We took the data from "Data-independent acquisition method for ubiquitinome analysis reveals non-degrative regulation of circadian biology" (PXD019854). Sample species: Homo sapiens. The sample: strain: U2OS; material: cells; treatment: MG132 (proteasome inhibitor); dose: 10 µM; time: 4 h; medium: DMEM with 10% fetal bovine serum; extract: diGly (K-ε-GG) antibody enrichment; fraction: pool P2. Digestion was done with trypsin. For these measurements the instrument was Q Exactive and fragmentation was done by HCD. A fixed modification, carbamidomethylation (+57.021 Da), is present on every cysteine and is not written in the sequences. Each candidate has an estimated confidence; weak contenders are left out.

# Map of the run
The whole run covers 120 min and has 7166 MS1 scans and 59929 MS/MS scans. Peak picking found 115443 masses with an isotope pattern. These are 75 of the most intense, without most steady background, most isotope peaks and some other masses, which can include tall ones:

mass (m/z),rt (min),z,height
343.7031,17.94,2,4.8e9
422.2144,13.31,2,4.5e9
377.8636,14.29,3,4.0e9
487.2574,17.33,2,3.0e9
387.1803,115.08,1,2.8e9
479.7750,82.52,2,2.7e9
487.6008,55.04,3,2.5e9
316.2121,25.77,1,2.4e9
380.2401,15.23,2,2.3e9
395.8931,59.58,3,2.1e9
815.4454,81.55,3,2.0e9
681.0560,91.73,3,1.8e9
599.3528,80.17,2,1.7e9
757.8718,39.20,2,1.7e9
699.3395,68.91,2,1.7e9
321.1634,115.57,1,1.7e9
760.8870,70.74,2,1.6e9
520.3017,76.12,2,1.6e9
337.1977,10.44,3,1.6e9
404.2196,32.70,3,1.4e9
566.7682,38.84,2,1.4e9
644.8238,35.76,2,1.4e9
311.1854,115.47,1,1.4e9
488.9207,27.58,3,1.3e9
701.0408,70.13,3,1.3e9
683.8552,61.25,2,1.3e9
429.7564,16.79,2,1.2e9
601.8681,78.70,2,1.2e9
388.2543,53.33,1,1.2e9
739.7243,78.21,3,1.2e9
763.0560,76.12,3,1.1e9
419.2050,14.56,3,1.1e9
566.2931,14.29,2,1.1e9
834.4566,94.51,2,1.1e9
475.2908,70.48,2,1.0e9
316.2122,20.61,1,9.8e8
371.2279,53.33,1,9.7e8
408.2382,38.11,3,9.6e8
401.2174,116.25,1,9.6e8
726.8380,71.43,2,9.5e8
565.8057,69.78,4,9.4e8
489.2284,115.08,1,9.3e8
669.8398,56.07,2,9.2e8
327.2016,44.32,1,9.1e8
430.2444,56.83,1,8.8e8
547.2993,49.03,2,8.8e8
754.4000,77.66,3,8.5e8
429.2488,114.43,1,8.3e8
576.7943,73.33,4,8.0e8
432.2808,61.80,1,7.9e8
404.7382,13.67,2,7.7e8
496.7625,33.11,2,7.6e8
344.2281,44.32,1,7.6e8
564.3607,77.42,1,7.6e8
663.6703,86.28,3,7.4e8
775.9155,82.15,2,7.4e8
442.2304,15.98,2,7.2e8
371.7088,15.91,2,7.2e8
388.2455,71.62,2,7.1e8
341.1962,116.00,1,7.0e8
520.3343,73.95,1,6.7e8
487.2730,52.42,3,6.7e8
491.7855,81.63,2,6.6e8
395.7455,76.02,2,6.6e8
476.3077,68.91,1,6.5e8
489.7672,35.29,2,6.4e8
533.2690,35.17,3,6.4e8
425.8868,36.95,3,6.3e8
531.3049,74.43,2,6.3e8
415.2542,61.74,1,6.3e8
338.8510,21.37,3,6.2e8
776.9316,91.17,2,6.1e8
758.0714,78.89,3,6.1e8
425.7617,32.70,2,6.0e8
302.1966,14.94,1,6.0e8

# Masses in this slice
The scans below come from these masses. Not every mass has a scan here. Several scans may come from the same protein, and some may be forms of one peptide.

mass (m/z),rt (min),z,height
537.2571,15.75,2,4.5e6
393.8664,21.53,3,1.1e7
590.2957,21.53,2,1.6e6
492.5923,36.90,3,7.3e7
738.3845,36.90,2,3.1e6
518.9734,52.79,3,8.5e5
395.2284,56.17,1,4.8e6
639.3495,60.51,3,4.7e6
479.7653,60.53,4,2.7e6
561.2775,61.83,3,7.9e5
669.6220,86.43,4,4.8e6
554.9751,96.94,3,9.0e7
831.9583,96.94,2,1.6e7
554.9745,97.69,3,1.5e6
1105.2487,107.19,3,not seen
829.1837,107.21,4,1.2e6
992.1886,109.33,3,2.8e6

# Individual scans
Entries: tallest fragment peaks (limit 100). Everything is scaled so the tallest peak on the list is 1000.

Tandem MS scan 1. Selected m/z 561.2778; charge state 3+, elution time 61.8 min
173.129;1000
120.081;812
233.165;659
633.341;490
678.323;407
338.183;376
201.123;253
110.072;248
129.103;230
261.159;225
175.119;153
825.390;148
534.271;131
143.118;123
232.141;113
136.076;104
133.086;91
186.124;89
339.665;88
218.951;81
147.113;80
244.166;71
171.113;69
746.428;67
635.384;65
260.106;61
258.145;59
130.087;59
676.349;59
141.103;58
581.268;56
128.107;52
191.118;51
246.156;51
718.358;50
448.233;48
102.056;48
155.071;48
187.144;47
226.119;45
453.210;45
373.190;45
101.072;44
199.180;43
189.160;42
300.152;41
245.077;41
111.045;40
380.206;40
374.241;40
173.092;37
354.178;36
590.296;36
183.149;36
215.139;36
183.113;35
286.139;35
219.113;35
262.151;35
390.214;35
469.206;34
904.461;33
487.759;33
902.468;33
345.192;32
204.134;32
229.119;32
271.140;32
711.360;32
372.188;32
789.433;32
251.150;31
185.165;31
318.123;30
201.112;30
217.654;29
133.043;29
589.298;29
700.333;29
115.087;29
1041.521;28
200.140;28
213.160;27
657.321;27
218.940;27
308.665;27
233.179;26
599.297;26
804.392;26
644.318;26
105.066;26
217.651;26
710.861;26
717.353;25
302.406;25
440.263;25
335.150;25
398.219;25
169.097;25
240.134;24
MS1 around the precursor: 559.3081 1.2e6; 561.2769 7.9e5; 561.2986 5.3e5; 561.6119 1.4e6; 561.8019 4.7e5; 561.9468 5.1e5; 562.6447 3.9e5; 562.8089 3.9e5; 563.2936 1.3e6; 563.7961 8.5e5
Peaks accounted for:
* 173.129 = a2
* 120.081 = Imm-F
* 678.323 = y5
* 338.183 = y2
* 201.123 = b2
* 175.119 = y1
* 825.390 = y6
* 534.271 = y7++
* 143.118 = IG-CO internal
* 136.076 = Imm-Y
* 339.665 = y5++
* 171.113 = IG internal
* 258.145 = b3
* 581.268 = y4
* 102.056 = Imm-E
* 226.119 = PQ internal
* 453.210 = y3
* 373.190 = FPQ internal
* 101.072 = Imm-Q
* 245.077 = DE internal
* 354.178 = EK(+114.04)-H2O internal
* 183.113 = b2-H2O
* 286.139 = GLD internal
* 390.214 = K(+114.04)F internal
* 229.119 = LD internal
* 372.188 = EK(+114.04) internal
* 240.134 = b3-H2O
Likeliest peptide: SIGLDEK(+114.04)FPQDYR
Probability correct: 99%
Other possibilities: none
Source protein: Condensin complex subunit 1 (NCAPD2, Q15021)

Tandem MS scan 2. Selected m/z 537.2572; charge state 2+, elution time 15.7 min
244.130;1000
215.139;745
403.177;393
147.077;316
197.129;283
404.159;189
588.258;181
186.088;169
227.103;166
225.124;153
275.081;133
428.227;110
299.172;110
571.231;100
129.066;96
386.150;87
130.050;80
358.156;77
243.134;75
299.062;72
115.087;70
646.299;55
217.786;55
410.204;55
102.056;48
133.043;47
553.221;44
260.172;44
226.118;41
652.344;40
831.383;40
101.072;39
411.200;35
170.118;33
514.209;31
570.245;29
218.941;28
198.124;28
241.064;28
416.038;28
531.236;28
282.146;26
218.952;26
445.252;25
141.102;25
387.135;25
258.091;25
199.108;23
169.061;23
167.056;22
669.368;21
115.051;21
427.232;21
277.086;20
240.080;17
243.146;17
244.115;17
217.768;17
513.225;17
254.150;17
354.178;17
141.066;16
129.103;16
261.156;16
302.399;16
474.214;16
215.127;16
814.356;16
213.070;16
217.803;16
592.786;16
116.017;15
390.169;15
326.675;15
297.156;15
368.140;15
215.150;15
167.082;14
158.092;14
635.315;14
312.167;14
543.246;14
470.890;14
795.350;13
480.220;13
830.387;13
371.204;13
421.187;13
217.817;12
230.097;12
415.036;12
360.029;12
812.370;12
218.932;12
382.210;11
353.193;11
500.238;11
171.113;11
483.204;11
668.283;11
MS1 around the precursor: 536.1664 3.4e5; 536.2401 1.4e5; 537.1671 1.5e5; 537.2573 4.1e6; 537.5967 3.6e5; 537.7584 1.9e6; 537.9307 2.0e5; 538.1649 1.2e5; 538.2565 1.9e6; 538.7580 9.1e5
Peaks accounted for:
* 244.130 = y2
* 215.139 = a2
* 403.177 = K(+114.04)C internal
* 147.077 = y1
* 404.159 = y3
* 588.258 = GQK(+114.04)C internal
* 186.088 = GQ internal
* 227.103 = y2-NH3
* 225.124 = b2-H2O
* 428.227 = GQK(+114.04) internal
* 299.172 = IGQ internal
* 129.066 = y1-H2O
* 386.150 = y3-H2O
* 130.050 = y1-NH3
* 243.134 = b2
* 646.299 = y4
* 410.204 = b4-H2O
* 102.056 = a1
* 133.043 = Imm-C(cam)
* 226.118 = y2-H2O
* 652.344 = b5-H2O
* 831.383 = y6
* 101.072 = Imm-Q
* 531.236 = QK(+114.04)C internal
* 282.146 = b3-H2O
* 387.135 = y3-NH3
* 258.091 = CP internal
* 814.356 = y6-NH3
* 326.675 = b5-H2O++
* 158.092 = GQ-CO internal
* 830.387 = b6
* 371.204 = QK(+114.04) internal
* 230.097 = CP-CO internal
* 812.370 = b6-H2O
* 171.113 = IG internal
Likeliest peptide: EIGQK(+114.04)CPQ
Probability correct: 99%
Other possibilities: none
Source protein: Condensin complex subunit 1 (NCAPD2, Q15021)

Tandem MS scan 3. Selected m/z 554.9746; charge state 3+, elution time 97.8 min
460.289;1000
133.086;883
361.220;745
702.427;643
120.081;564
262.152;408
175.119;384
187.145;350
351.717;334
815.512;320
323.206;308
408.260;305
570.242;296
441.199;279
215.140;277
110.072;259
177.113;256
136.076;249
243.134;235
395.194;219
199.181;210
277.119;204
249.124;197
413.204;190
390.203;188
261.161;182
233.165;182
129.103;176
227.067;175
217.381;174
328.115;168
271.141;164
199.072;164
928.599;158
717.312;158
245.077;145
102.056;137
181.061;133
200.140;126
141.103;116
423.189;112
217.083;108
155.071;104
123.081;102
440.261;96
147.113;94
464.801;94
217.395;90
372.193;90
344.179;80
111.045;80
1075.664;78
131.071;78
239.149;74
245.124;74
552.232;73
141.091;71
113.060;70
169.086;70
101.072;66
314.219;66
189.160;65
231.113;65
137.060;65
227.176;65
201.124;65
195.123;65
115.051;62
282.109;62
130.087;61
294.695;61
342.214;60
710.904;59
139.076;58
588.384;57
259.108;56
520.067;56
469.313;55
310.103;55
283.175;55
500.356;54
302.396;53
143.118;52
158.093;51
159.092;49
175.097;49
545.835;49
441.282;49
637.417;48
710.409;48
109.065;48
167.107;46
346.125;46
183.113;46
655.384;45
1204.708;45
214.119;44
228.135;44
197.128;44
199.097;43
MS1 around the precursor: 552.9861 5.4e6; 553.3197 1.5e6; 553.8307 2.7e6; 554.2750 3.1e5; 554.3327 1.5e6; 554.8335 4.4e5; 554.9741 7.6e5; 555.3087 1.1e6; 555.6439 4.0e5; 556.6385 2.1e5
Peaks accounted for:
* 460.289 = y4
* 361.220 = y3
* 702.427 = y5
* 120.081 = Imm-F
* 262.152 = y2
* 175.119 = y1
* 187.145 = TL-CO internal
* 351.717 = y5++
* 815.512 = y6
* 408.260 = y6++
* 570.242 = b5-H2O
* 441.199 = b4-H2O
* 215.140 = TL internal
* 243.134 = LQ(+0.98) internal
* 199.181 = LI-CO internal
* 277.119 = Q(+0.98)F internal
* 249.124 = Q(+0.98)F-CO internal
* 390.203 = LQ(+0.98)F internal
* 261.161 = FL internal
* 233.165 = FL-CO internal
* 227.067 = b2-H2O
* 328.115 = b3-H2O
* 928.599 = y7
* 717.312 = b6-H2O
* 245.077 = b2
* 102.056 = a1
* 217.083 = a2
* 464.801 = y7++
* 1075.664 = y8
* 245.124 = y2-NH3
* 314.219 = K(+114.04)V-CO internal
* 227.176 = LI internal
* 342.214 = K(+114.04)V internal
* 469.313 = LIK(+114.04) internal
* 158.093 = y1-NH3
* 441.282 = K(+114.04)VV internal
* 346.125 = b3
* 1204.708 = y9
* 197.128 = TL-H2O internal
Likeliest peptide: EDTLQ(+0.98)FLIK(+114.04)VVSR
Probability correct: 90%
Other possibilities: none
Source protein: Condensin complex subunit 1 (NCAPD2, Q15021)

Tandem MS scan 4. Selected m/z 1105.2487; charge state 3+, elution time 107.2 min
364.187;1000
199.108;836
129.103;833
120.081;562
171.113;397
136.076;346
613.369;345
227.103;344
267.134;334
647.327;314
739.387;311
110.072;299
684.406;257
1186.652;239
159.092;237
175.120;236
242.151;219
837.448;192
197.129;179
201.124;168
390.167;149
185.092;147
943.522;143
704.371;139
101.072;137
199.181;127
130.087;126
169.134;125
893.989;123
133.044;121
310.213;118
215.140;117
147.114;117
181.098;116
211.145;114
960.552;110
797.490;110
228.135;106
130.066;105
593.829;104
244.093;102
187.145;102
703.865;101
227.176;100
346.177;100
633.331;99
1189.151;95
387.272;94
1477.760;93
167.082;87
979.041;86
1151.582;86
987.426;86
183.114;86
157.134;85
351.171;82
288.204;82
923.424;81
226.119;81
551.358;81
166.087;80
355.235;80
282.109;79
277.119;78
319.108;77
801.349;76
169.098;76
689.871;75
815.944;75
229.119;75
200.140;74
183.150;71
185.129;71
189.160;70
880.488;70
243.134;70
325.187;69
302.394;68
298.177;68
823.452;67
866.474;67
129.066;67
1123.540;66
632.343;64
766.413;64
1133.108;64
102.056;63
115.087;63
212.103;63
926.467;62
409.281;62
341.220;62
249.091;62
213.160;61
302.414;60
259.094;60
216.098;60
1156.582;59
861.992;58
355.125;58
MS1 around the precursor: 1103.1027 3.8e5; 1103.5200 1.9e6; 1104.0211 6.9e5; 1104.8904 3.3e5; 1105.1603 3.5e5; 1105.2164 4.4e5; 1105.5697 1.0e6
Peaks accounted for:
* 129.103 = y1-H2O
* 120.081 = Imm-F
* 136.076 = Imm-Y
* 647.327 = b10++
* 739.387 = b12++
* 110.072 = Imm-H
* 159.092 = Imm-W
* 242.151 = VAA internal
* 837.448 = b14++
* 943.522 = b16++
* 704.371 = b11++ 13C
* 101.072 = Imm-Q
* 199.181 = a2
* 130.087 = y1-NH3
* 893.989 = b15++
* 310.213 = PVL internal
* 147.114 = y1
* 703.865 = b11++
* 227.176 = b2
* 1477.760 = b12
* 979.041 = b17++
* 987.426 = y8
* 351.171 = y3
* 923.424 = y8-CH4SO
* 551.358 = b5-CH4SO
* 355.235 = b3
* 277.119 = y2-NH3
* 801.349 = y7
* 1123.540 = y10-CH4SO
* 102.056 = Imm-E
* 409.281 = PVLV internal
* 341.220 = VAAV internal
* 1156.582 = b9
Likeliest peptide: IIQM(+15.99)LQHFEHLAPVLVAAVSLWATDYGM(+15.99)K
Probability correct: 99%
Other possibilities: none
Source protein: Condensin complex subunit 1 (NCAPD2, Q15021)

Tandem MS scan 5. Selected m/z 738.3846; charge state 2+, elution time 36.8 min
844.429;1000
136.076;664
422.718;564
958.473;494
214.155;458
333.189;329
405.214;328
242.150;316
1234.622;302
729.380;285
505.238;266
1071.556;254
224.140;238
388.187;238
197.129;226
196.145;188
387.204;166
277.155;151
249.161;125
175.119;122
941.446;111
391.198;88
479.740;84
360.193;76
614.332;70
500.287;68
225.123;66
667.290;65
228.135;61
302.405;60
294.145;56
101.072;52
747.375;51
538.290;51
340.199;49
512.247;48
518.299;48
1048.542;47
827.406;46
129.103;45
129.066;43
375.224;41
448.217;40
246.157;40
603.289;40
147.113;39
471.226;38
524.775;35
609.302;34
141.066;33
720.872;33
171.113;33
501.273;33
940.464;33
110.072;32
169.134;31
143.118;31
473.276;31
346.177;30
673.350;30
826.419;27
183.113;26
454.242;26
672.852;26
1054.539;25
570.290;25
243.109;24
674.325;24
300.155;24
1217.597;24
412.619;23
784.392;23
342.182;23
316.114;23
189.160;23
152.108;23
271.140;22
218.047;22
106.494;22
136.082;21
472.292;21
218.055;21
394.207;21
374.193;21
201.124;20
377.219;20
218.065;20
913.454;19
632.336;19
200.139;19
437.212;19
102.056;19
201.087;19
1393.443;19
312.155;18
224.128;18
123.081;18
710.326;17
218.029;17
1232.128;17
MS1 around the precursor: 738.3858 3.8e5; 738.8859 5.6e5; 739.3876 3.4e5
Peaks accounted for:
* 844.429 = y7
* 136.076 = Imm-Y
* 422.718 = y7++
* 958.473 = y8
* 214.155 = a2
* 333.189 = y3
* 405.214 = b3
* 242.150 = b2
* 1234.622 = y10
* 505.238 = y5
* 1071.556 = y9
* 224.140 = b2-H2O
* 388.187 = b3-NH3
* 387.204 = b3-H2O
* 277.155 = LY internal
* 249.161 = LY-CO internal
* 175.119 = y1
* 941.446 = y8-NH3
* 391.198 = YLN internal
* 479.740 = y8++
* 614.332 = b5-H2O
* 500.287 = b4-H2O
* 225.123 = b2-NH3
* 228.135 = LN internal
* 101.072 = a1
* 747.375 = y6
* 340.199 = PK(+114.04) internal
* 512.247 = PK(+114.04)GD internal
* 518.299 = b4
* 827.406 = y7-NH3
* 448.217 = y4
* 246.157 = y2
* 471.226 = y8-NH3++
* 609.302 = y10-NH3++
* 501.273 = b4-NH3
* 940.464 = y8-H2O
* 826.419 = y7-H2O
* 454.242 = NPK(+114.04) internal
* 1054.539 = y9-NH3
* 1217.597 = y10-NH3
* 374.193 = y6++
* 377.219 = a3
* 632.336 = b5
* 200.139 = LN-CO internal
Likeliest peptide: QLYLNPK(+114.04)GDSAR
Probability correct: 99%
Other possibilities: none
Source protein: Condensin complex subunit 1 (NCAPD2, Q15021)

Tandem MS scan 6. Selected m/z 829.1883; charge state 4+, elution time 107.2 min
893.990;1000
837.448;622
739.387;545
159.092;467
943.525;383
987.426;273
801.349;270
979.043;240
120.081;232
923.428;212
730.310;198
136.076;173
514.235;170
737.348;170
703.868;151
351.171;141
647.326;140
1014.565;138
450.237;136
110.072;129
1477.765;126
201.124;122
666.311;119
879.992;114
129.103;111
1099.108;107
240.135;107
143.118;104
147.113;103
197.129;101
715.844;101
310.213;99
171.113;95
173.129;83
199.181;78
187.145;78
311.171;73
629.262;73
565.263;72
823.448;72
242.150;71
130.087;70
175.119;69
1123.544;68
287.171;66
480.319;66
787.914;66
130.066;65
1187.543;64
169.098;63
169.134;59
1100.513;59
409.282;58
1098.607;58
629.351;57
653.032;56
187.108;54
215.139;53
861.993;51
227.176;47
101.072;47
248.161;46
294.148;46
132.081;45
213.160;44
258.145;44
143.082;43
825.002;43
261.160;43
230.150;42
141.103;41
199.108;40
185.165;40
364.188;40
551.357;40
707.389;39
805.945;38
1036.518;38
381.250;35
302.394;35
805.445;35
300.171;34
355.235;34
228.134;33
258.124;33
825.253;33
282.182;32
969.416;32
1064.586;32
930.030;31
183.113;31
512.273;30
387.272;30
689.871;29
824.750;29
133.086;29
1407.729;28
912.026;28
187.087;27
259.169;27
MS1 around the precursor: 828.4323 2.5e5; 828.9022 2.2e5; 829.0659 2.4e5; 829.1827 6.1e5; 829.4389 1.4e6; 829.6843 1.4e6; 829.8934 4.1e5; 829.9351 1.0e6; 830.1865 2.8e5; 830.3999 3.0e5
Same neutral mass as scan 4, in a different charge state and at about the same time. The peaks in common include scan 4's b14++, b15++, b16++, b17++, y1, y3, y7 and y8.
Peaks accounted for:
* 893.990 = b15++
* 837.448 = b14++
* 739.387 = b12++
* 159.092 = Imm-W
* 943.525 = b16++
* 987.426 = y8
* 801.349 = y7
* 979.043 = b17++
* 120.081 = Imm-F
* 923.428 = y8-CH4SO
* 730.310 = y6
* 136.076 = Imm-Y
* 514.235 = y4
* 737.348 = y7-CH4SO
* 703.868 = b11++
* 351.171 = y3
* 647.326 = b10++
* 1014.565 = b18++
* 450.237 = y4-CH4SO
* 110.072 = Imm-H
* 1477.765 = b12
* 201.124 = SL internal
* 666.311 = y6-CH4SO
* 129.103 = y1-H2O
* 1099.108 = b20-NH3++
* 240.135 = AVS-H2O internal
* 143.118 = VA-CO internal
* 147.113 = y1
* 197.129 = PV internal
* 310.213 = PVL internal
* 171.113 = VA internal
* 173.129 = SL-CO internal
* 199.181 = a2
* 629.262 = y5
* 565.263 = y5-CH4SO
* 242.150 = IQ internal
* 130.087 = y1-NH3
* 1123.544 = y10-CH4SO
* 287.171 = y3-CH4SO
* 480.319 = PVLVA internal
* 787.914 = b13++
* 1187.543 = y10
* 169.098 = AP internal
* 169.134 = PV-CO internal
* 1100.513 = y9
* 409.282 = PVLV internal
* 1098.607 = b20-H2O++
* 629.351 = b16+++
* 653.032 = b17+++
* 187.108 = VS internal
* 227.176 = b2
* 101.072 = Imm-Q
* 294.148 = y2
* 213.160 = VL internal
* 258.145 = AVS internal
* 143.082 = AA internal
* 230.150 = y2-CH4SO
* 141.103 = AP-CO internal
* 185.165 = VL-CO internal
* 551.357 = b5-CH4SO
* 1036.518 = y9-CH4SO
* 381.250 = LAPV internal
* 300.171 = LW internal
* 355.235 = b3
* 258.124 = WA internal
* 282.182 = LAP internal
* 969.416 = y8-H2O
* 183.113 = SL-H2O internal
Likeliest peptide: IIQM(+15.99)LQHFEHLAPVLVAAVSLWATDYGM(+15.99)K
Probability correct: 99%
Other possibilities: none
Source protein: Condensin complex subunit 1 (NCAPD2, Q15021)

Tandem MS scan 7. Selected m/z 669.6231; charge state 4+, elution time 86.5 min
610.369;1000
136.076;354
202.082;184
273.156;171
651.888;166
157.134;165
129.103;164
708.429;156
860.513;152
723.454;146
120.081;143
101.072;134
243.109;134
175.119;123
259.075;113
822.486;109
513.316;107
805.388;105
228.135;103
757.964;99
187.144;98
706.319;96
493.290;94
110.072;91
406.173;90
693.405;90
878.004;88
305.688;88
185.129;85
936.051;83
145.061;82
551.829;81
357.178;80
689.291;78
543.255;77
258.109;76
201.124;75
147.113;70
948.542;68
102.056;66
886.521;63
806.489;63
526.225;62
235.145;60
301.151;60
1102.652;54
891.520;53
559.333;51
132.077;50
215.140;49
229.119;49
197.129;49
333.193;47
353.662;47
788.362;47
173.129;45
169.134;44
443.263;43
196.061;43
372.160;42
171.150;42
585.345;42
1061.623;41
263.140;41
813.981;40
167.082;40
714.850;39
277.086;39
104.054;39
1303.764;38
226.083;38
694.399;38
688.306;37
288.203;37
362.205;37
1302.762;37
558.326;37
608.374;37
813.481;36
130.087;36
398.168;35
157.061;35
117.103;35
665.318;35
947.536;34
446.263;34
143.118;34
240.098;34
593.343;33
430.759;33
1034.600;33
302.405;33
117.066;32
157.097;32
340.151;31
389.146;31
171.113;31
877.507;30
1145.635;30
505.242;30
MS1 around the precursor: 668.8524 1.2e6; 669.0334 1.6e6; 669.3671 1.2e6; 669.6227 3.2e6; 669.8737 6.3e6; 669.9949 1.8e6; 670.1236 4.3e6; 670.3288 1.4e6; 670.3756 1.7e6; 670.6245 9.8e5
Peaks accounted for:
* 610.369 = y5
* 136.076 = Imm-Y
* 202.082 = b3
* 273.156 = a4
* 651.888 = y10++
* 129.103 = GV-CO internal
* 708.429 = y11++
* 860.513 = y7
* 723.454 = y6
* 101.072 = Imm-Q
* 243.109 = NQ internal
* 175.119 = y1
* 822.486 = y13++
* 513.316 = y4
* 805.388 = b8
* 228.135 = VQ internal
* 757.964 = y12++
* 706.319 = b7
* 493.290 = IK(+114.04)H internal
* 110.072 = Imm-H
* 406.173 = NQY internal
* 878.004 = y14-NH3++
* 305.688 = y5++
* 936.051 = y15++
* 145.061 = b2
* 551.829 = y8++
* 357.178 = VQE internal
* 689.291 = b7-NH3
* 543.255 = b6
* 258.109 = QE internal
* 201.124 = LS internal
* 102.056 = Imm-E
* 886.521 = y14++
* 526.225 = b6-NH3
* 235.145 = YV-CO internal
* 301.151 = b4
* 1102.652 = y8
* 229.119 = EV internal
* 788.362 = b8-NH3
* 173.129 = LS-CO internal
* 443.263 = SIK(+114.04) internal
* 263.140 = YV internal
* 813.981 = y13-H2O++ 13C
* 1303.764 = y10 13C
* 688.306 = b7-H2O
* 288.203 = y2
* 1302.762 = y10
* 608.374 = y9++
* 813.481 = y13-H2O++
* 398.168 = b5-NH3
* 240.098 = QE-H2O internal
* 593.343 = y5-NH3
* 430.759 = y7++
* 117.066 = a2
* 157.097 = GV internal
* 877.507 = y14-H2O++
* 505.242 = VNQY internal
Likeliest peptide: SGGVNQYVVQEVLSIK(+114.04)HLPPQLR
Probability correct: 99%
Other possibilities: none
Source protein: Condensin complex subunit 1 (NCAPD2, Q15021)

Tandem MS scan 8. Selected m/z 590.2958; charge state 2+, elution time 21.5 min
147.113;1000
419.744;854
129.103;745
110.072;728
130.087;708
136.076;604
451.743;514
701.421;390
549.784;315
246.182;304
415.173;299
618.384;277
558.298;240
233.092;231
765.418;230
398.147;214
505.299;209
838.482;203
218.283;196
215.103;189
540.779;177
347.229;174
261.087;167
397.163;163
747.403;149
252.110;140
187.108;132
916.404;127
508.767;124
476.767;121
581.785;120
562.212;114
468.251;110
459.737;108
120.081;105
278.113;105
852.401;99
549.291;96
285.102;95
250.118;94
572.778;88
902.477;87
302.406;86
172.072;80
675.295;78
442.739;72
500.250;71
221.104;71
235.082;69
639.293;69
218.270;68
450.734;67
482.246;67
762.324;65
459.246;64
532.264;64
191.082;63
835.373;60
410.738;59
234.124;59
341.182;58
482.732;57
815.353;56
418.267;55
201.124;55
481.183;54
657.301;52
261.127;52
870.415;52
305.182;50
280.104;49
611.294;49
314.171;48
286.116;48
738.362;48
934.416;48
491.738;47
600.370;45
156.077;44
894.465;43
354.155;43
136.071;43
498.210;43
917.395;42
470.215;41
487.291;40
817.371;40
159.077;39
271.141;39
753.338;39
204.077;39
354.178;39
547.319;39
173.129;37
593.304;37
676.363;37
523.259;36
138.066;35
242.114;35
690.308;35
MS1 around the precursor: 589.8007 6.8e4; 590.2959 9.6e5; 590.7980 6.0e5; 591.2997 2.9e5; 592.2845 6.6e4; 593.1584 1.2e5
Peaks accounted for:
* 147.113 = y1
* 419.744 = y8-CH4SO++
* 129.103 = y1-H2O
* 110.072 = Imm-H
* 130.087 = y1-NH3
* 136.076 = Imm-Y
* 451.743 = y8++
* 701.421 = y7-CH4SO
* 246.182 = y2
* 415.173 = b3
* 618.384 = y6
* 558.298 = precursor-CH4SO++
* 765.418 = y7
* 398.147 = b3-NH3
* 505.299 = y5
* 838.482 = y8-CH4SO
* 347.229 = y3
* 261.087 = b2-NH3
* 397.163 = b3-H2O
* 747.403 = y7-H2O
* 252.110 = NH internal
* 916.404 = b8-H2O
* 508.767 = y9++
* 476.767 = y9-CH4SO++
* 581.785 = precursor-NH3++
* 562.212 = b4
* 278.113 = b2
* 285.102 = HM(+15.99) internal
* 250.118 = a2
* 902.477 = y8
* 675.295 = b5
* 442.739 = y8-H2O++
* 500.250 = y9-NH3++
* 762.324 = b6
* 815.353 = b7-H2O
* 418.267 = y4
* 201.124 = LS internal
* 261.127 = M(+15.99)L internal
* 870.415 = b8-CH4SO
* 611.294 = b5-CH4SO
* 934.416 = b8
* 600.370 = y6-H2O
* 498.210 = b4-CH4SO
* 487.291 = y5-H2O
* 159.077 = SA internal
* 173.129 = LS-CO internal
Likeliest peptide: YNHM(+15.99)LSATVK
Probability correct: 99%
Other possibilities: none
Source protein: Condensin complex subunit 1 (NCAPD2, Q15021)

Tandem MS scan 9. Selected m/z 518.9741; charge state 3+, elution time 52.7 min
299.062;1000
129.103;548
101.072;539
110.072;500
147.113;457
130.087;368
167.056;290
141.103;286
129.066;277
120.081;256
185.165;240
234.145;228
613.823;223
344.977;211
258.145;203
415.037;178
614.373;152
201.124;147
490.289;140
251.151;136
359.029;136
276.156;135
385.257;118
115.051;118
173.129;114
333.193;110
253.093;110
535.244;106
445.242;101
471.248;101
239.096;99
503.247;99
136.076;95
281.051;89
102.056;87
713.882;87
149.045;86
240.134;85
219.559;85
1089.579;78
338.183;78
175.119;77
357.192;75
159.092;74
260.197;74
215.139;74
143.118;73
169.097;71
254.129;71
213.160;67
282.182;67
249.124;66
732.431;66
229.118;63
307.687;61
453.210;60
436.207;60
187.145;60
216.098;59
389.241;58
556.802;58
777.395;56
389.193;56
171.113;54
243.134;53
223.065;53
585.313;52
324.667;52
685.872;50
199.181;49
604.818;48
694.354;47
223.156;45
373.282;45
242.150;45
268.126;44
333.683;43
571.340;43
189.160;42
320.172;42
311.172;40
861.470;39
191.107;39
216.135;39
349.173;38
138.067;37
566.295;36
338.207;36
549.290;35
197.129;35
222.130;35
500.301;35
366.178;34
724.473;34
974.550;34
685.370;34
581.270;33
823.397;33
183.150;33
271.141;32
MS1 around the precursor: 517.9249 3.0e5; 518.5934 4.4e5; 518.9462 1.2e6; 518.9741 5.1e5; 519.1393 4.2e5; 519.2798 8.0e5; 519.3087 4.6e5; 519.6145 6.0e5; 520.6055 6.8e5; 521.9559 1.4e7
Peaks accounted for:
* 129.103 = y1-H2O
* 110.072 = Imm-H
* 147.113 = y1
* 130.087 = y1-NH3
* 260.197 = y2
* 187.145 = y3++
* 373.282 = y3
* 724.473 = y6
Likeliest peptide: K(+114.04)TAGLVM(+15.99)THLILK
Probability correct: 55%
Other possibilities: RELQEREQLLIK - 35%
More than one peptide fits the precursor and some of the fragments.
Source protein: Condensin complex subunit 1 (NCAPD2, Q15021), if the peptide is right

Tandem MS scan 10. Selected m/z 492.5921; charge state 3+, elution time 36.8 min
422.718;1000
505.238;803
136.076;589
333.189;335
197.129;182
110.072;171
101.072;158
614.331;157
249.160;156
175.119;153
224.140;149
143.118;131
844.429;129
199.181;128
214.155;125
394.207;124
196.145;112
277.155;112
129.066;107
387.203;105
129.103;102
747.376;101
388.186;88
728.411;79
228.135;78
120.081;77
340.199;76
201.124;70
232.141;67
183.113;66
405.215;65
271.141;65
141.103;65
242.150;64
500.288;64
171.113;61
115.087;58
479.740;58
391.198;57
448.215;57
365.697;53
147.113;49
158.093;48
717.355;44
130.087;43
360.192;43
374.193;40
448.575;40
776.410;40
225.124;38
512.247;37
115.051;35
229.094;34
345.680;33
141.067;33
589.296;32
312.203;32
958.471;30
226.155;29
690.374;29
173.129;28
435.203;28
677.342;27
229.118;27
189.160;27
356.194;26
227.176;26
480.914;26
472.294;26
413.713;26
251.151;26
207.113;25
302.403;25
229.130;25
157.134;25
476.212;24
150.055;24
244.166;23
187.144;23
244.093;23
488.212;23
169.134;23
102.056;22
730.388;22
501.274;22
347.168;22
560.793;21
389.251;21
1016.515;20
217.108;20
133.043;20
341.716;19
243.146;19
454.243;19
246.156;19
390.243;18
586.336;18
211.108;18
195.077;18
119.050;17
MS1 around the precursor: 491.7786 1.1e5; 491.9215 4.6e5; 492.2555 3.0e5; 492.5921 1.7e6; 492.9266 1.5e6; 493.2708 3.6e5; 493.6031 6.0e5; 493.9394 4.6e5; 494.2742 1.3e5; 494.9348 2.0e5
Same neutral mass as scan 5, in a different charge state and at about the same time. Recurring here: that scan's y4, y5, y6, y6++, y7, y7++, y8 and y8++.
Peaks accounted for:
* 422.718 = y7++
* 505.238 = y5
* 136.076 = Imm-Y
* 333.189 = y3
* 101.072 = a1
* 614.331 = b5-H2O
* 249.160 = LY-CO internal
* 175.119 = y1
* 224.140 = b2-H2O
* 844.429 = y7
* 214.155 = a2
* 277.155 = LY internal
* 387.203 = b3-H2O
* 747.376 = y6
* 388.186 = b3-NH3
* 228.135 = LN internal
* 340.199 = PK(+114.04) internal
* 405.215 = b3
* 242.150 = b2
* 500.288 = b4-H2O
* 479.740 = y8++
* 391.198 = YLN internal
* 448.215 = y4
* 158.093 = y1-NH3
* 374.193 = y6++
* 225.124 = b2-NH3
* 512.247 = PK(+114.04)GD internal
* 312.203 = PK(+114.04)-CO internal
* 958.471 = y8
* 413.713 = y7-H2O++
* 229.130 = y2-NH3
* 488.212 = y5-NH3
* 501.274 = b4-NH3
* 454.243 = NPK(+114.04) internal
* 246.156 = y2
* 390.243 = LYL internal
Likeliest peptide: QLYLNPK(+114.04)GDSAR
Probability correct: 99%
Other possibilities: none
Source protein: Condensin complex subunit 1 (NCAPD2, Q15021)

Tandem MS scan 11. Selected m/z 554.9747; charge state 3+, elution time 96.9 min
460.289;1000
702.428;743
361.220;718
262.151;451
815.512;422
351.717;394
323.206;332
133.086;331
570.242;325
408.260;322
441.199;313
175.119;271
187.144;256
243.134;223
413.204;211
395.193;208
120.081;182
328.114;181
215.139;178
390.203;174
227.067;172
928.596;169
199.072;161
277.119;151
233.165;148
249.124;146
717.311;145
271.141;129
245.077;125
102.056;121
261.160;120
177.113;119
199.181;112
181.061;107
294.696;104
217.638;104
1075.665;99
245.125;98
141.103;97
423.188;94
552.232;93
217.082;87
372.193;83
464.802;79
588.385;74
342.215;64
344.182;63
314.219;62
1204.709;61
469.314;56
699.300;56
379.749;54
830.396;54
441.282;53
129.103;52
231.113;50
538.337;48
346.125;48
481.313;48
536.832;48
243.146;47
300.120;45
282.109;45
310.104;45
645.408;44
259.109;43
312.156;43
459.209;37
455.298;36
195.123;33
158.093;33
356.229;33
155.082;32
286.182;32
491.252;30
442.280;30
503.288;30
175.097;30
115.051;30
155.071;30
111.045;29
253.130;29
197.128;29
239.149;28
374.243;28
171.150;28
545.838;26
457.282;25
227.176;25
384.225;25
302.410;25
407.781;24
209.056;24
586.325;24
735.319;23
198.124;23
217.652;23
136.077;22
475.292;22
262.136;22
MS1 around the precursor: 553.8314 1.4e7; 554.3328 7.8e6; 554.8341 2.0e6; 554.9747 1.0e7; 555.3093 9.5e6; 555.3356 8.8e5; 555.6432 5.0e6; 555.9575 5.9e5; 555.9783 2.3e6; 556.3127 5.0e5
The same precursor as scan 3. The peaks in common include that scan's y5, y5++, y6, y6++, y7, y7++, y8 and y9.
Peaks accounted for:
* 460.289 = y4
* 702.428 = y5
* 361.220 = y3
* 262.151 = y2
* 815.512 = y6
* 351.717 = y5++
* 570.242 = b5-H2O
* 408.260 = y6++
* 441.199 = b4-H2O
* 175.119 = y1
* 187.144 = TL-CO internal
* 243.134 = LQ(+0.98) internal
* 120.081 = Imm-F
* 328.114 = b3-H2O
* 215.139 = TL internal
* 390.203 = LQ(+0.98)F internal
* 227.067 = b2-H2O
* 928.596 = y7
* 277.119 = Q(+0.98)F internal
* 233.165 = FL-CO internal
* 249.124 = Q(+0.98)F-CO internal
* 717.311 = b6-H2O
* 245.077 = b2
* 102.056 = a1
* 261.160 = FL internal
* 199.181 = LI-CO internal
* 1075.665 = y8
* 245.125 = y2-NH3
* 217.082 = a2
* 464.802 = y7++
* 342.215 = K(+114.04)V internal
* 344.182 = TLQ(+0.98) internal
* 314.219 = K(+114.04)V-CO internal
* 1204.709 = y9
* 469.314 = LIK(+114.04) internal
* 830.396 = b7-H2O
* 441.282 = K(+114.04)VV internal
* 538.337 = y8++
* 346.125 = b3
* 459.209 = b4
* 455.298 = IK(+114.04)V internal
* 158.093 = y1-NH3
* 356.229 = IK(+114.04) internal
* 491.252 = TLQ(+0.98)F internal
* 442.280 = y4-H2O
* 503.288 = LQ(+0.98)FL internal
* 197.128 = TL-H2O internal
* 374.243 = FLI internal
* 227.176 = LI internal
* 735.319 = b6
Likeliest peptide: EDTLQ(+0.98)FLIK(+114.04)VVSR
Probability correct: 90%
Other possibilities: none
Source protein: Condensin complex subunit 1 (NCAPD2, Q15021)

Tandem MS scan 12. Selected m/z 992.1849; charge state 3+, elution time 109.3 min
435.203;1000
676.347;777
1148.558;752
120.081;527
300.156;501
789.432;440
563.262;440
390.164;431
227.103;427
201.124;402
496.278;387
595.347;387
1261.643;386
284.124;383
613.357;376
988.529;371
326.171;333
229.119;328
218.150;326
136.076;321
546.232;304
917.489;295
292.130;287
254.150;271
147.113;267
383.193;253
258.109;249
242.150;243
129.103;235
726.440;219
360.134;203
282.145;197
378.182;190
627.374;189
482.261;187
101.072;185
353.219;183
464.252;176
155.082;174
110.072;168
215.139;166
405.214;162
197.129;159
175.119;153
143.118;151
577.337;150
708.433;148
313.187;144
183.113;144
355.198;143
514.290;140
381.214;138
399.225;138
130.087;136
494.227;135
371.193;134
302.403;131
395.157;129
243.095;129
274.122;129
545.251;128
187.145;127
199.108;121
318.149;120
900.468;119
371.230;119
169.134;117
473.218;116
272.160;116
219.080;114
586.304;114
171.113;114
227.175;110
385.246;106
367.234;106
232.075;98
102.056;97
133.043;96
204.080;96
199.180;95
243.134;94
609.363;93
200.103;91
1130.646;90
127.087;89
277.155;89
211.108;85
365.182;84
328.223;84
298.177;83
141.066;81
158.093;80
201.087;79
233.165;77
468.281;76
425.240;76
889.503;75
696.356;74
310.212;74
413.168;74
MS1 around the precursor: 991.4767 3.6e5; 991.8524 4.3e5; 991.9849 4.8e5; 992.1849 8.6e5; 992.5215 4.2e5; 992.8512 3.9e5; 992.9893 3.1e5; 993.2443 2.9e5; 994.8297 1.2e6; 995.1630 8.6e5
Peaks accounted for:
* 435.203 = y4
* 676.347 = y6
* 1148.558 = y10
* 300.156 = b3
* 789.432 = y7
* 563.262 = y5
* 227.103 = PE internal
* 201.124 = a2
* 595.347 = b6-H2O
* 1261.643 = y11
* 284.124 = EGP internal
* 613.357 = b6
* 988.529 = y9
* 326.171 = PEV internal
* 229.119 = b2
* 218.150 = y2
* 136.076 = Imm-Y
* 546.232 = y5-NH3
* 917.489 = y8
* 292.130 = YQ internal
* 147.113 = y1
* 383.193 = GPEV internal
* 258.109 = AEG internal
* 242.150 = QL internal
* 129.103 = y1-H2O
* 726.440 = b7
* 360.134 = CAQ internal
* 282.145 = b3-H2O
* 378.182 = y3
* 482.261 = b5-H2O
* 101.072 = Imm-Q
* 155.082 = GP internal
* 215.139 = TL internal
* 405.214 = IYQ internal
* 197.129 = TL-H2O internal
* 143.118 = VA-CO internal
* 708.433 = b7-H2O
* 313.187 = QLA internal
* 381.214 = b4-H2O
* 399.225 = b4
* 130.087 = y1-NH3
* 371.193 = LAEG internal
* 274.122 = IC internal
* 187.145 = TL-CO internal
* 199.108 = PE-CO internal
* 900.468 = y8-NH3
* 371.230 = a4
* 473.218 = ICAQ internal
* 272.160 = a3
* 171.113 = VA internal
* 227.175 = LI internal
* 385.246 = AVTL internal
* 232.075 = CA internal
* 102.056 = a1
* 133.043 = Imm-C(cam)
* 204.080 = CA-CO internal
* 199.180 = LI-CO internal
* 200.103 = AQ internal
* 1130.646 = b10
* 127.087 = GP-CO internal
* 277.155 = IY internal
* 211.108 = b2-H2O
* 328.223 = TLI internal
* 201.087 = AE internal
* 889.503 = b8
* 310.212 = TLI-H2O internal
* 413.168 = EGPE internal
Likeliest peptide: EVAVTLIYQLAEGPEVICAQILQGCAK picked at isotope +1
Probability correct: 95%
Other possibilities: none
Source protein: Condensin complex subunit 1 (NCAPD2, Q15021)

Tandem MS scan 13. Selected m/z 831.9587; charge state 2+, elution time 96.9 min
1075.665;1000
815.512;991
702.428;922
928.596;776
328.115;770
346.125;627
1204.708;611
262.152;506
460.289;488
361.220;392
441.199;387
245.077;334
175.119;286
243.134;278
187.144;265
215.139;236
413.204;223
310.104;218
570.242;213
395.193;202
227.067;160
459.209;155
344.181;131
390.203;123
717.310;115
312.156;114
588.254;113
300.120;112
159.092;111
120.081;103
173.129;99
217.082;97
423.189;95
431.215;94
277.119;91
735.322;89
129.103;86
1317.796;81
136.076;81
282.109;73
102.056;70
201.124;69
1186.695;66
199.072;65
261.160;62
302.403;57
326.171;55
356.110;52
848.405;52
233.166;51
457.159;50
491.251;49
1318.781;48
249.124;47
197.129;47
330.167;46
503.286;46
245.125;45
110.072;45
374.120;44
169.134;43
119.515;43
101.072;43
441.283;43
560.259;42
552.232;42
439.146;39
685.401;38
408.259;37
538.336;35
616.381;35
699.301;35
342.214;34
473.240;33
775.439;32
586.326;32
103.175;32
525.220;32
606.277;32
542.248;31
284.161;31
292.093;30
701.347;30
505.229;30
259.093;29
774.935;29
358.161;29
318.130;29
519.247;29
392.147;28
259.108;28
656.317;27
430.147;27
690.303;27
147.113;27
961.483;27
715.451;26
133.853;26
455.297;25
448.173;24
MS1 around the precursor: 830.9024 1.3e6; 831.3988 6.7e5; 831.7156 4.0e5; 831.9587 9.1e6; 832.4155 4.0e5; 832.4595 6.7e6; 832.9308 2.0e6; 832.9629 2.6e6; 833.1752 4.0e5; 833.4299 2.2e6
Same neutral mass as scan 11, in a different charge state and at about the same time. Recurring here: that scan's y4, y5, y6, y6++, y7, y8, y8++ and y9.
Peaks accounted for:
* 1075.665 = y8
* 815.512 = y6
* 702.428 = y5
* 928.596 = y7
* 328.115 = b3-H2O
* 346.125 = b3
* 1204.708 = y9
* 262.152 = y2
* 460.289 = y4
* 361.220 = y3
* 441.199 = b4-H2O
* 245.077 = b2
* 175.119 = y1
* 243.134 = LQ(+0.98) internal
* 187.144 = TL-CO internal
* 215.139 = TL internal
* 570.242 = b5-H2O
* 227.067 = b2-H2O
* 459.209 = b4
* 344.181 = TLQ(+0.98) internal
* 390.203 = LQ(+0.98)F internal
* 717.310 = b6-H2O
* 312.156 = DTL-H2O internal
* 588.254 = b5
* 120.081 = Imm-F
* 217.082 = a2
* 431.215 = a4
* 277.119 = Q(+0.98)F internal
* 735.322 = b6
* 1317.796 = y10
* 102.056 = a1
* 1186.695 = y9-H2O
* 261.160 = FL internal
* 326.171 = TLQ(+0.98)-H2O internal
* 848.405 = b7
* 233.166 = FL-CO internal
* 491.251 = TLQ(+0.98)F internal
* 249.124 = Q(+0.98)F-CO internal
* 197.129 = TL-H2O internal
* 330.167 = DTL internal
* 503.286 = LQ(+0.98)FL internal
* 245.125 = y2-NH3
* 441.283 = K(+114.04)VV internal
* 560.259 = a5
* 685.401 = y5-NH3
* 408.259 = y6++
* 538.336 = y8++
* 616.381 = FLIK(+114.04) internal
* 342.214 = K(+114.04)V internal
* 318.130 = a3
* 961.483 = b8
* 455.297 = IK(+114.04)V internal
Likeliest peptide: EDTLQ(+0.98)FLIK(+114.04)VVSR
Probability correct: 90%
Other possibilities: none
Source protein: Condensin complex subunit 1 (NCAPD2, Q15021)

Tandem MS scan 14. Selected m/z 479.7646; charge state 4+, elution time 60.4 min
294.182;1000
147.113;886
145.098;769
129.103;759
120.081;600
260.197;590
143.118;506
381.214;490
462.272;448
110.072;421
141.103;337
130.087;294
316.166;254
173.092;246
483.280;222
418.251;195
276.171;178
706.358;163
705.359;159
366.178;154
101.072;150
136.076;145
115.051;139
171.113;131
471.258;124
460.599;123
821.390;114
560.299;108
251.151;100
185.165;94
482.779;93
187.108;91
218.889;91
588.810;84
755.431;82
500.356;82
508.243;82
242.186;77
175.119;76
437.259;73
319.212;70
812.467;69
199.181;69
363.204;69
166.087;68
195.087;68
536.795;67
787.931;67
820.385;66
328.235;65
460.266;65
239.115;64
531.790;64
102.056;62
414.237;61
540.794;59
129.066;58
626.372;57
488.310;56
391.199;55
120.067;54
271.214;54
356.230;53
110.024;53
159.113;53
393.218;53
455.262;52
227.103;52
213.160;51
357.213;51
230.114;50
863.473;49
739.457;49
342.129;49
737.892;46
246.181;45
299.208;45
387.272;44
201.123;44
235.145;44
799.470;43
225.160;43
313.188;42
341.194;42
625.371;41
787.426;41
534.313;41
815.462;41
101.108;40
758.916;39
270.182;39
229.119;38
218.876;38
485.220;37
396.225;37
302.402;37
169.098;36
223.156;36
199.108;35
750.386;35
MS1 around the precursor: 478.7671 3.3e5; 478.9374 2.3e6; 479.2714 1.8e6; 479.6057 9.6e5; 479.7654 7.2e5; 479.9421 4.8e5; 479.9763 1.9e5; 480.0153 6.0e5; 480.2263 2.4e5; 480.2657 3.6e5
Peaks accounted for:
* 147.113 = y1
* 145.098 = a2
* 129.103 = y1-H2O
* 110.072 = Imm-H
* 130.087 = y1-NH3
* 173.092 = b2
* 471.258 = LK(+114.04)D internal
* 755.431 = y12-CH4SO++
* 508.243 = y4
* 787.931 = y12++ 13C
* 393.218 = y3
* 230.114 = b3
* 863.473 = y6
* 737.892 = y11++
* 246.181 = y2
* 799.470 = y6-CH4SO
* 787.426 = y12++
* 101.108 = Imm-K
* 270.182 = GLV internal
* 485.220 = VM(+15.99)TH internal
* 750.386 = y5
Likeliest peptide: TAGLVM(+15.99)THLILK(+114.04)DM(+15.99)VK
Probability correct: 99%
Other possibilities: none
Source protein: Condensin complex subunit 1 (NCAPD2, Q15021)

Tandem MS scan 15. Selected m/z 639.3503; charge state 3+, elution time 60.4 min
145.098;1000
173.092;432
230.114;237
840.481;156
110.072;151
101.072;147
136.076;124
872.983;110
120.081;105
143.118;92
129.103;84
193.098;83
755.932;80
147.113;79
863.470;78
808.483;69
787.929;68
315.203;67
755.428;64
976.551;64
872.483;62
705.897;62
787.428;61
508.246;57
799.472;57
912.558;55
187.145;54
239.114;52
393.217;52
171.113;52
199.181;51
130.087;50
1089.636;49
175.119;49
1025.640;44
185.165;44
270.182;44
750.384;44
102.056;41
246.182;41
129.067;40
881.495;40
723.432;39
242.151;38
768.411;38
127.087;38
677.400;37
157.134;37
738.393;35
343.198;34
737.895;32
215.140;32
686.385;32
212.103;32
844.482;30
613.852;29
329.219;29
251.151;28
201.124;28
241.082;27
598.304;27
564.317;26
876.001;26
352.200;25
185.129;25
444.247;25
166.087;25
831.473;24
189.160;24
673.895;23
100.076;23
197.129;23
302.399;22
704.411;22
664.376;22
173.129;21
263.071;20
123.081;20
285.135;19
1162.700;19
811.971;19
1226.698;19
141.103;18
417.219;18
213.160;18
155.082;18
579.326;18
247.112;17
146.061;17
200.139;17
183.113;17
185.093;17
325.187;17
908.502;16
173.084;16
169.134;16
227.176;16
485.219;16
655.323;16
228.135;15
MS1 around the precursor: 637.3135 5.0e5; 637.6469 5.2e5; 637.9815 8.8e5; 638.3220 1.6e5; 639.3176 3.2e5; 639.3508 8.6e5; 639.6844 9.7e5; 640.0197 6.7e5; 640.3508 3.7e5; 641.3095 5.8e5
The same neutral mass as scan 14, at another charge and at about the same time. Shared peaks include scan 14's y1, y2, y3, y4, y5, y6, y11++ and y12++.
Peaks accounted for:
* 145.098 = a2
* 173.092 = b2
* 230.114 = b3
* 840.481 = y14-CH4SO++
* 110.072 = Imm-H
* 101.072 = AG-CO internal
* 872.983 = y14++ 13C
* 143.118 = GL-CO internal
* 129.103 = y1-H2O
* 755.932 = y12-CH4SO++ 13C
* 147.113 = y1
* 863.470 = y6
* 787.929 = y12++ 13C
* 315.203 = a4
* 755.428 = y12-CH4SO++
* 976.551 = y7
* 872.483 = y14++
* 705.897 = y11-CH4SO++
* 787.428 = y12++
* 508.246 = y4
* 799.472 = y6-CH4SO
* 912.558 = y7-CH4SO
* 239.114 = TH internal
* 393.217 = y3
* 171.113 = GL internal
* 199.181 = LI-CO internal
* 130.087 = y1-NH3
* 1089.636 = y8
* 1025.640 = y8-CH4SO
* 185.165 = LV-CO internal
* 270.182 = GLV internal
* 750.384 = y5
* 246.182 = y2
* 129.067 = AG internal
* 242.151 = AGL internal
* 738.393 = y11++ 13C
* 343.198 = b4
* 737.895 = y11++
* 686.385 = y5-CH4SO
* 212.103 = b3-H2O
* 613.852 = y9++
* 329.219 = y3-CH4SO
* 251.151 = HL internal
* 352.200 = THL internal
* 444.247 = y4-CH4SO
* 664.376 = y10++
* 263.071 = DM(+15.99) internal
* 1162.700 = y9-CH4SO
* 1226.698 = y9
* 417.219 = GLVM(+15.99) internal
* 213.160 = LV internal
* 155.082 = b2-H2O
* 247.112 = VM(+15.99) internal
* 325.187 = b4-H2O
* 227.176 = LI internal
* 485.219 = VM(+15.99)TH internal
Likeliest peptide: TAGLVM(+15.99)THLILK(+114.04)DM(+15.99)VK
Probability correct: 99%
Other possibilities: none
Source protein: Condensin complex subunit 1 (NCAPD2, Q15021)

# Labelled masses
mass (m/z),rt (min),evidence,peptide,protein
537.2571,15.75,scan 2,EIGQK(+114.04)CPQ,NCAPD2
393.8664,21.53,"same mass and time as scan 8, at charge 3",YNHM(+15.99)LSATVK,NCAPD2
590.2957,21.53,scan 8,YNHM(+15.99)LSATVK,NCAPD2
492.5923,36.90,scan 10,QLYLNPK(+114.04)GDSAR,NCAPD2
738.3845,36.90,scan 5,QLYLNPK(+114.04)GDSAR,NCAPD2
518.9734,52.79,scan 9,K(+114.04)TAGLVM(+15.99)THLILK (uncertain),"NCAPD2, if the peptide is right"
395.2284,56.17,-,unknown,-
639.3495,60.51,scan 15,TAGLVM(+15.99)THLILK(+114.04)DM(+15.99)VK,NCAPD2
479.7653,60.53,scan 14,TAGLVM(+15.99)THLILK(+114.04)DM(+15.99)VK,NCAPD2
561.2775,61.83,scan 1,SIGLDEK(+114.04)FPQDYR,NCAPD2
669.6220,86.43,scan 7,SGGVNQYVVQEVLSIK(+114.04)HLPPQLR,NCAPD2
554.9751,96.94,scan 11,EDTLQ(+0.98)FLIK(+114.04)VVSR,NCAPD2
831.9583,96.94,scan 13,EDTLQ(+0.98)FLIK(+114.04)VVSR,NCAPD2
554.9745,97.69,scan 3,EDTLQ(+0.98)FLIK(+114.04)VVSR,NCAPD2
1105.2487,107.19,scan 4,IIQM(+15.99)LQHFEHLAPVLVAAVSLWATDYGM(+15.99)K,NCAPD2
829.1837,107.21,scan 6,IIQM(+15.99)LQHFEHLAPVLVAAVSLWATDYGM(+15.99)K,NCAPD2
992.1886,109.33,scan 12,EVAVTLIYQLAEGPEVICAQILQGCAK picked at isotope +1,NCAPD2

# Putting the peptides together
- Scans 1, 2, 3, 4, 5, 6, 7, 8, 10, 11, 12, 13, 14 and 15: 9 peptides of Condensin complex subunit 1 (NCAPD2, Q15021). These scans cover residues 20-42, 79-91, 234-272, 281-288, 699-710, 798-810, 869-895 and 1111-1126 of its 1401 residues. Scan 9 may belong here too.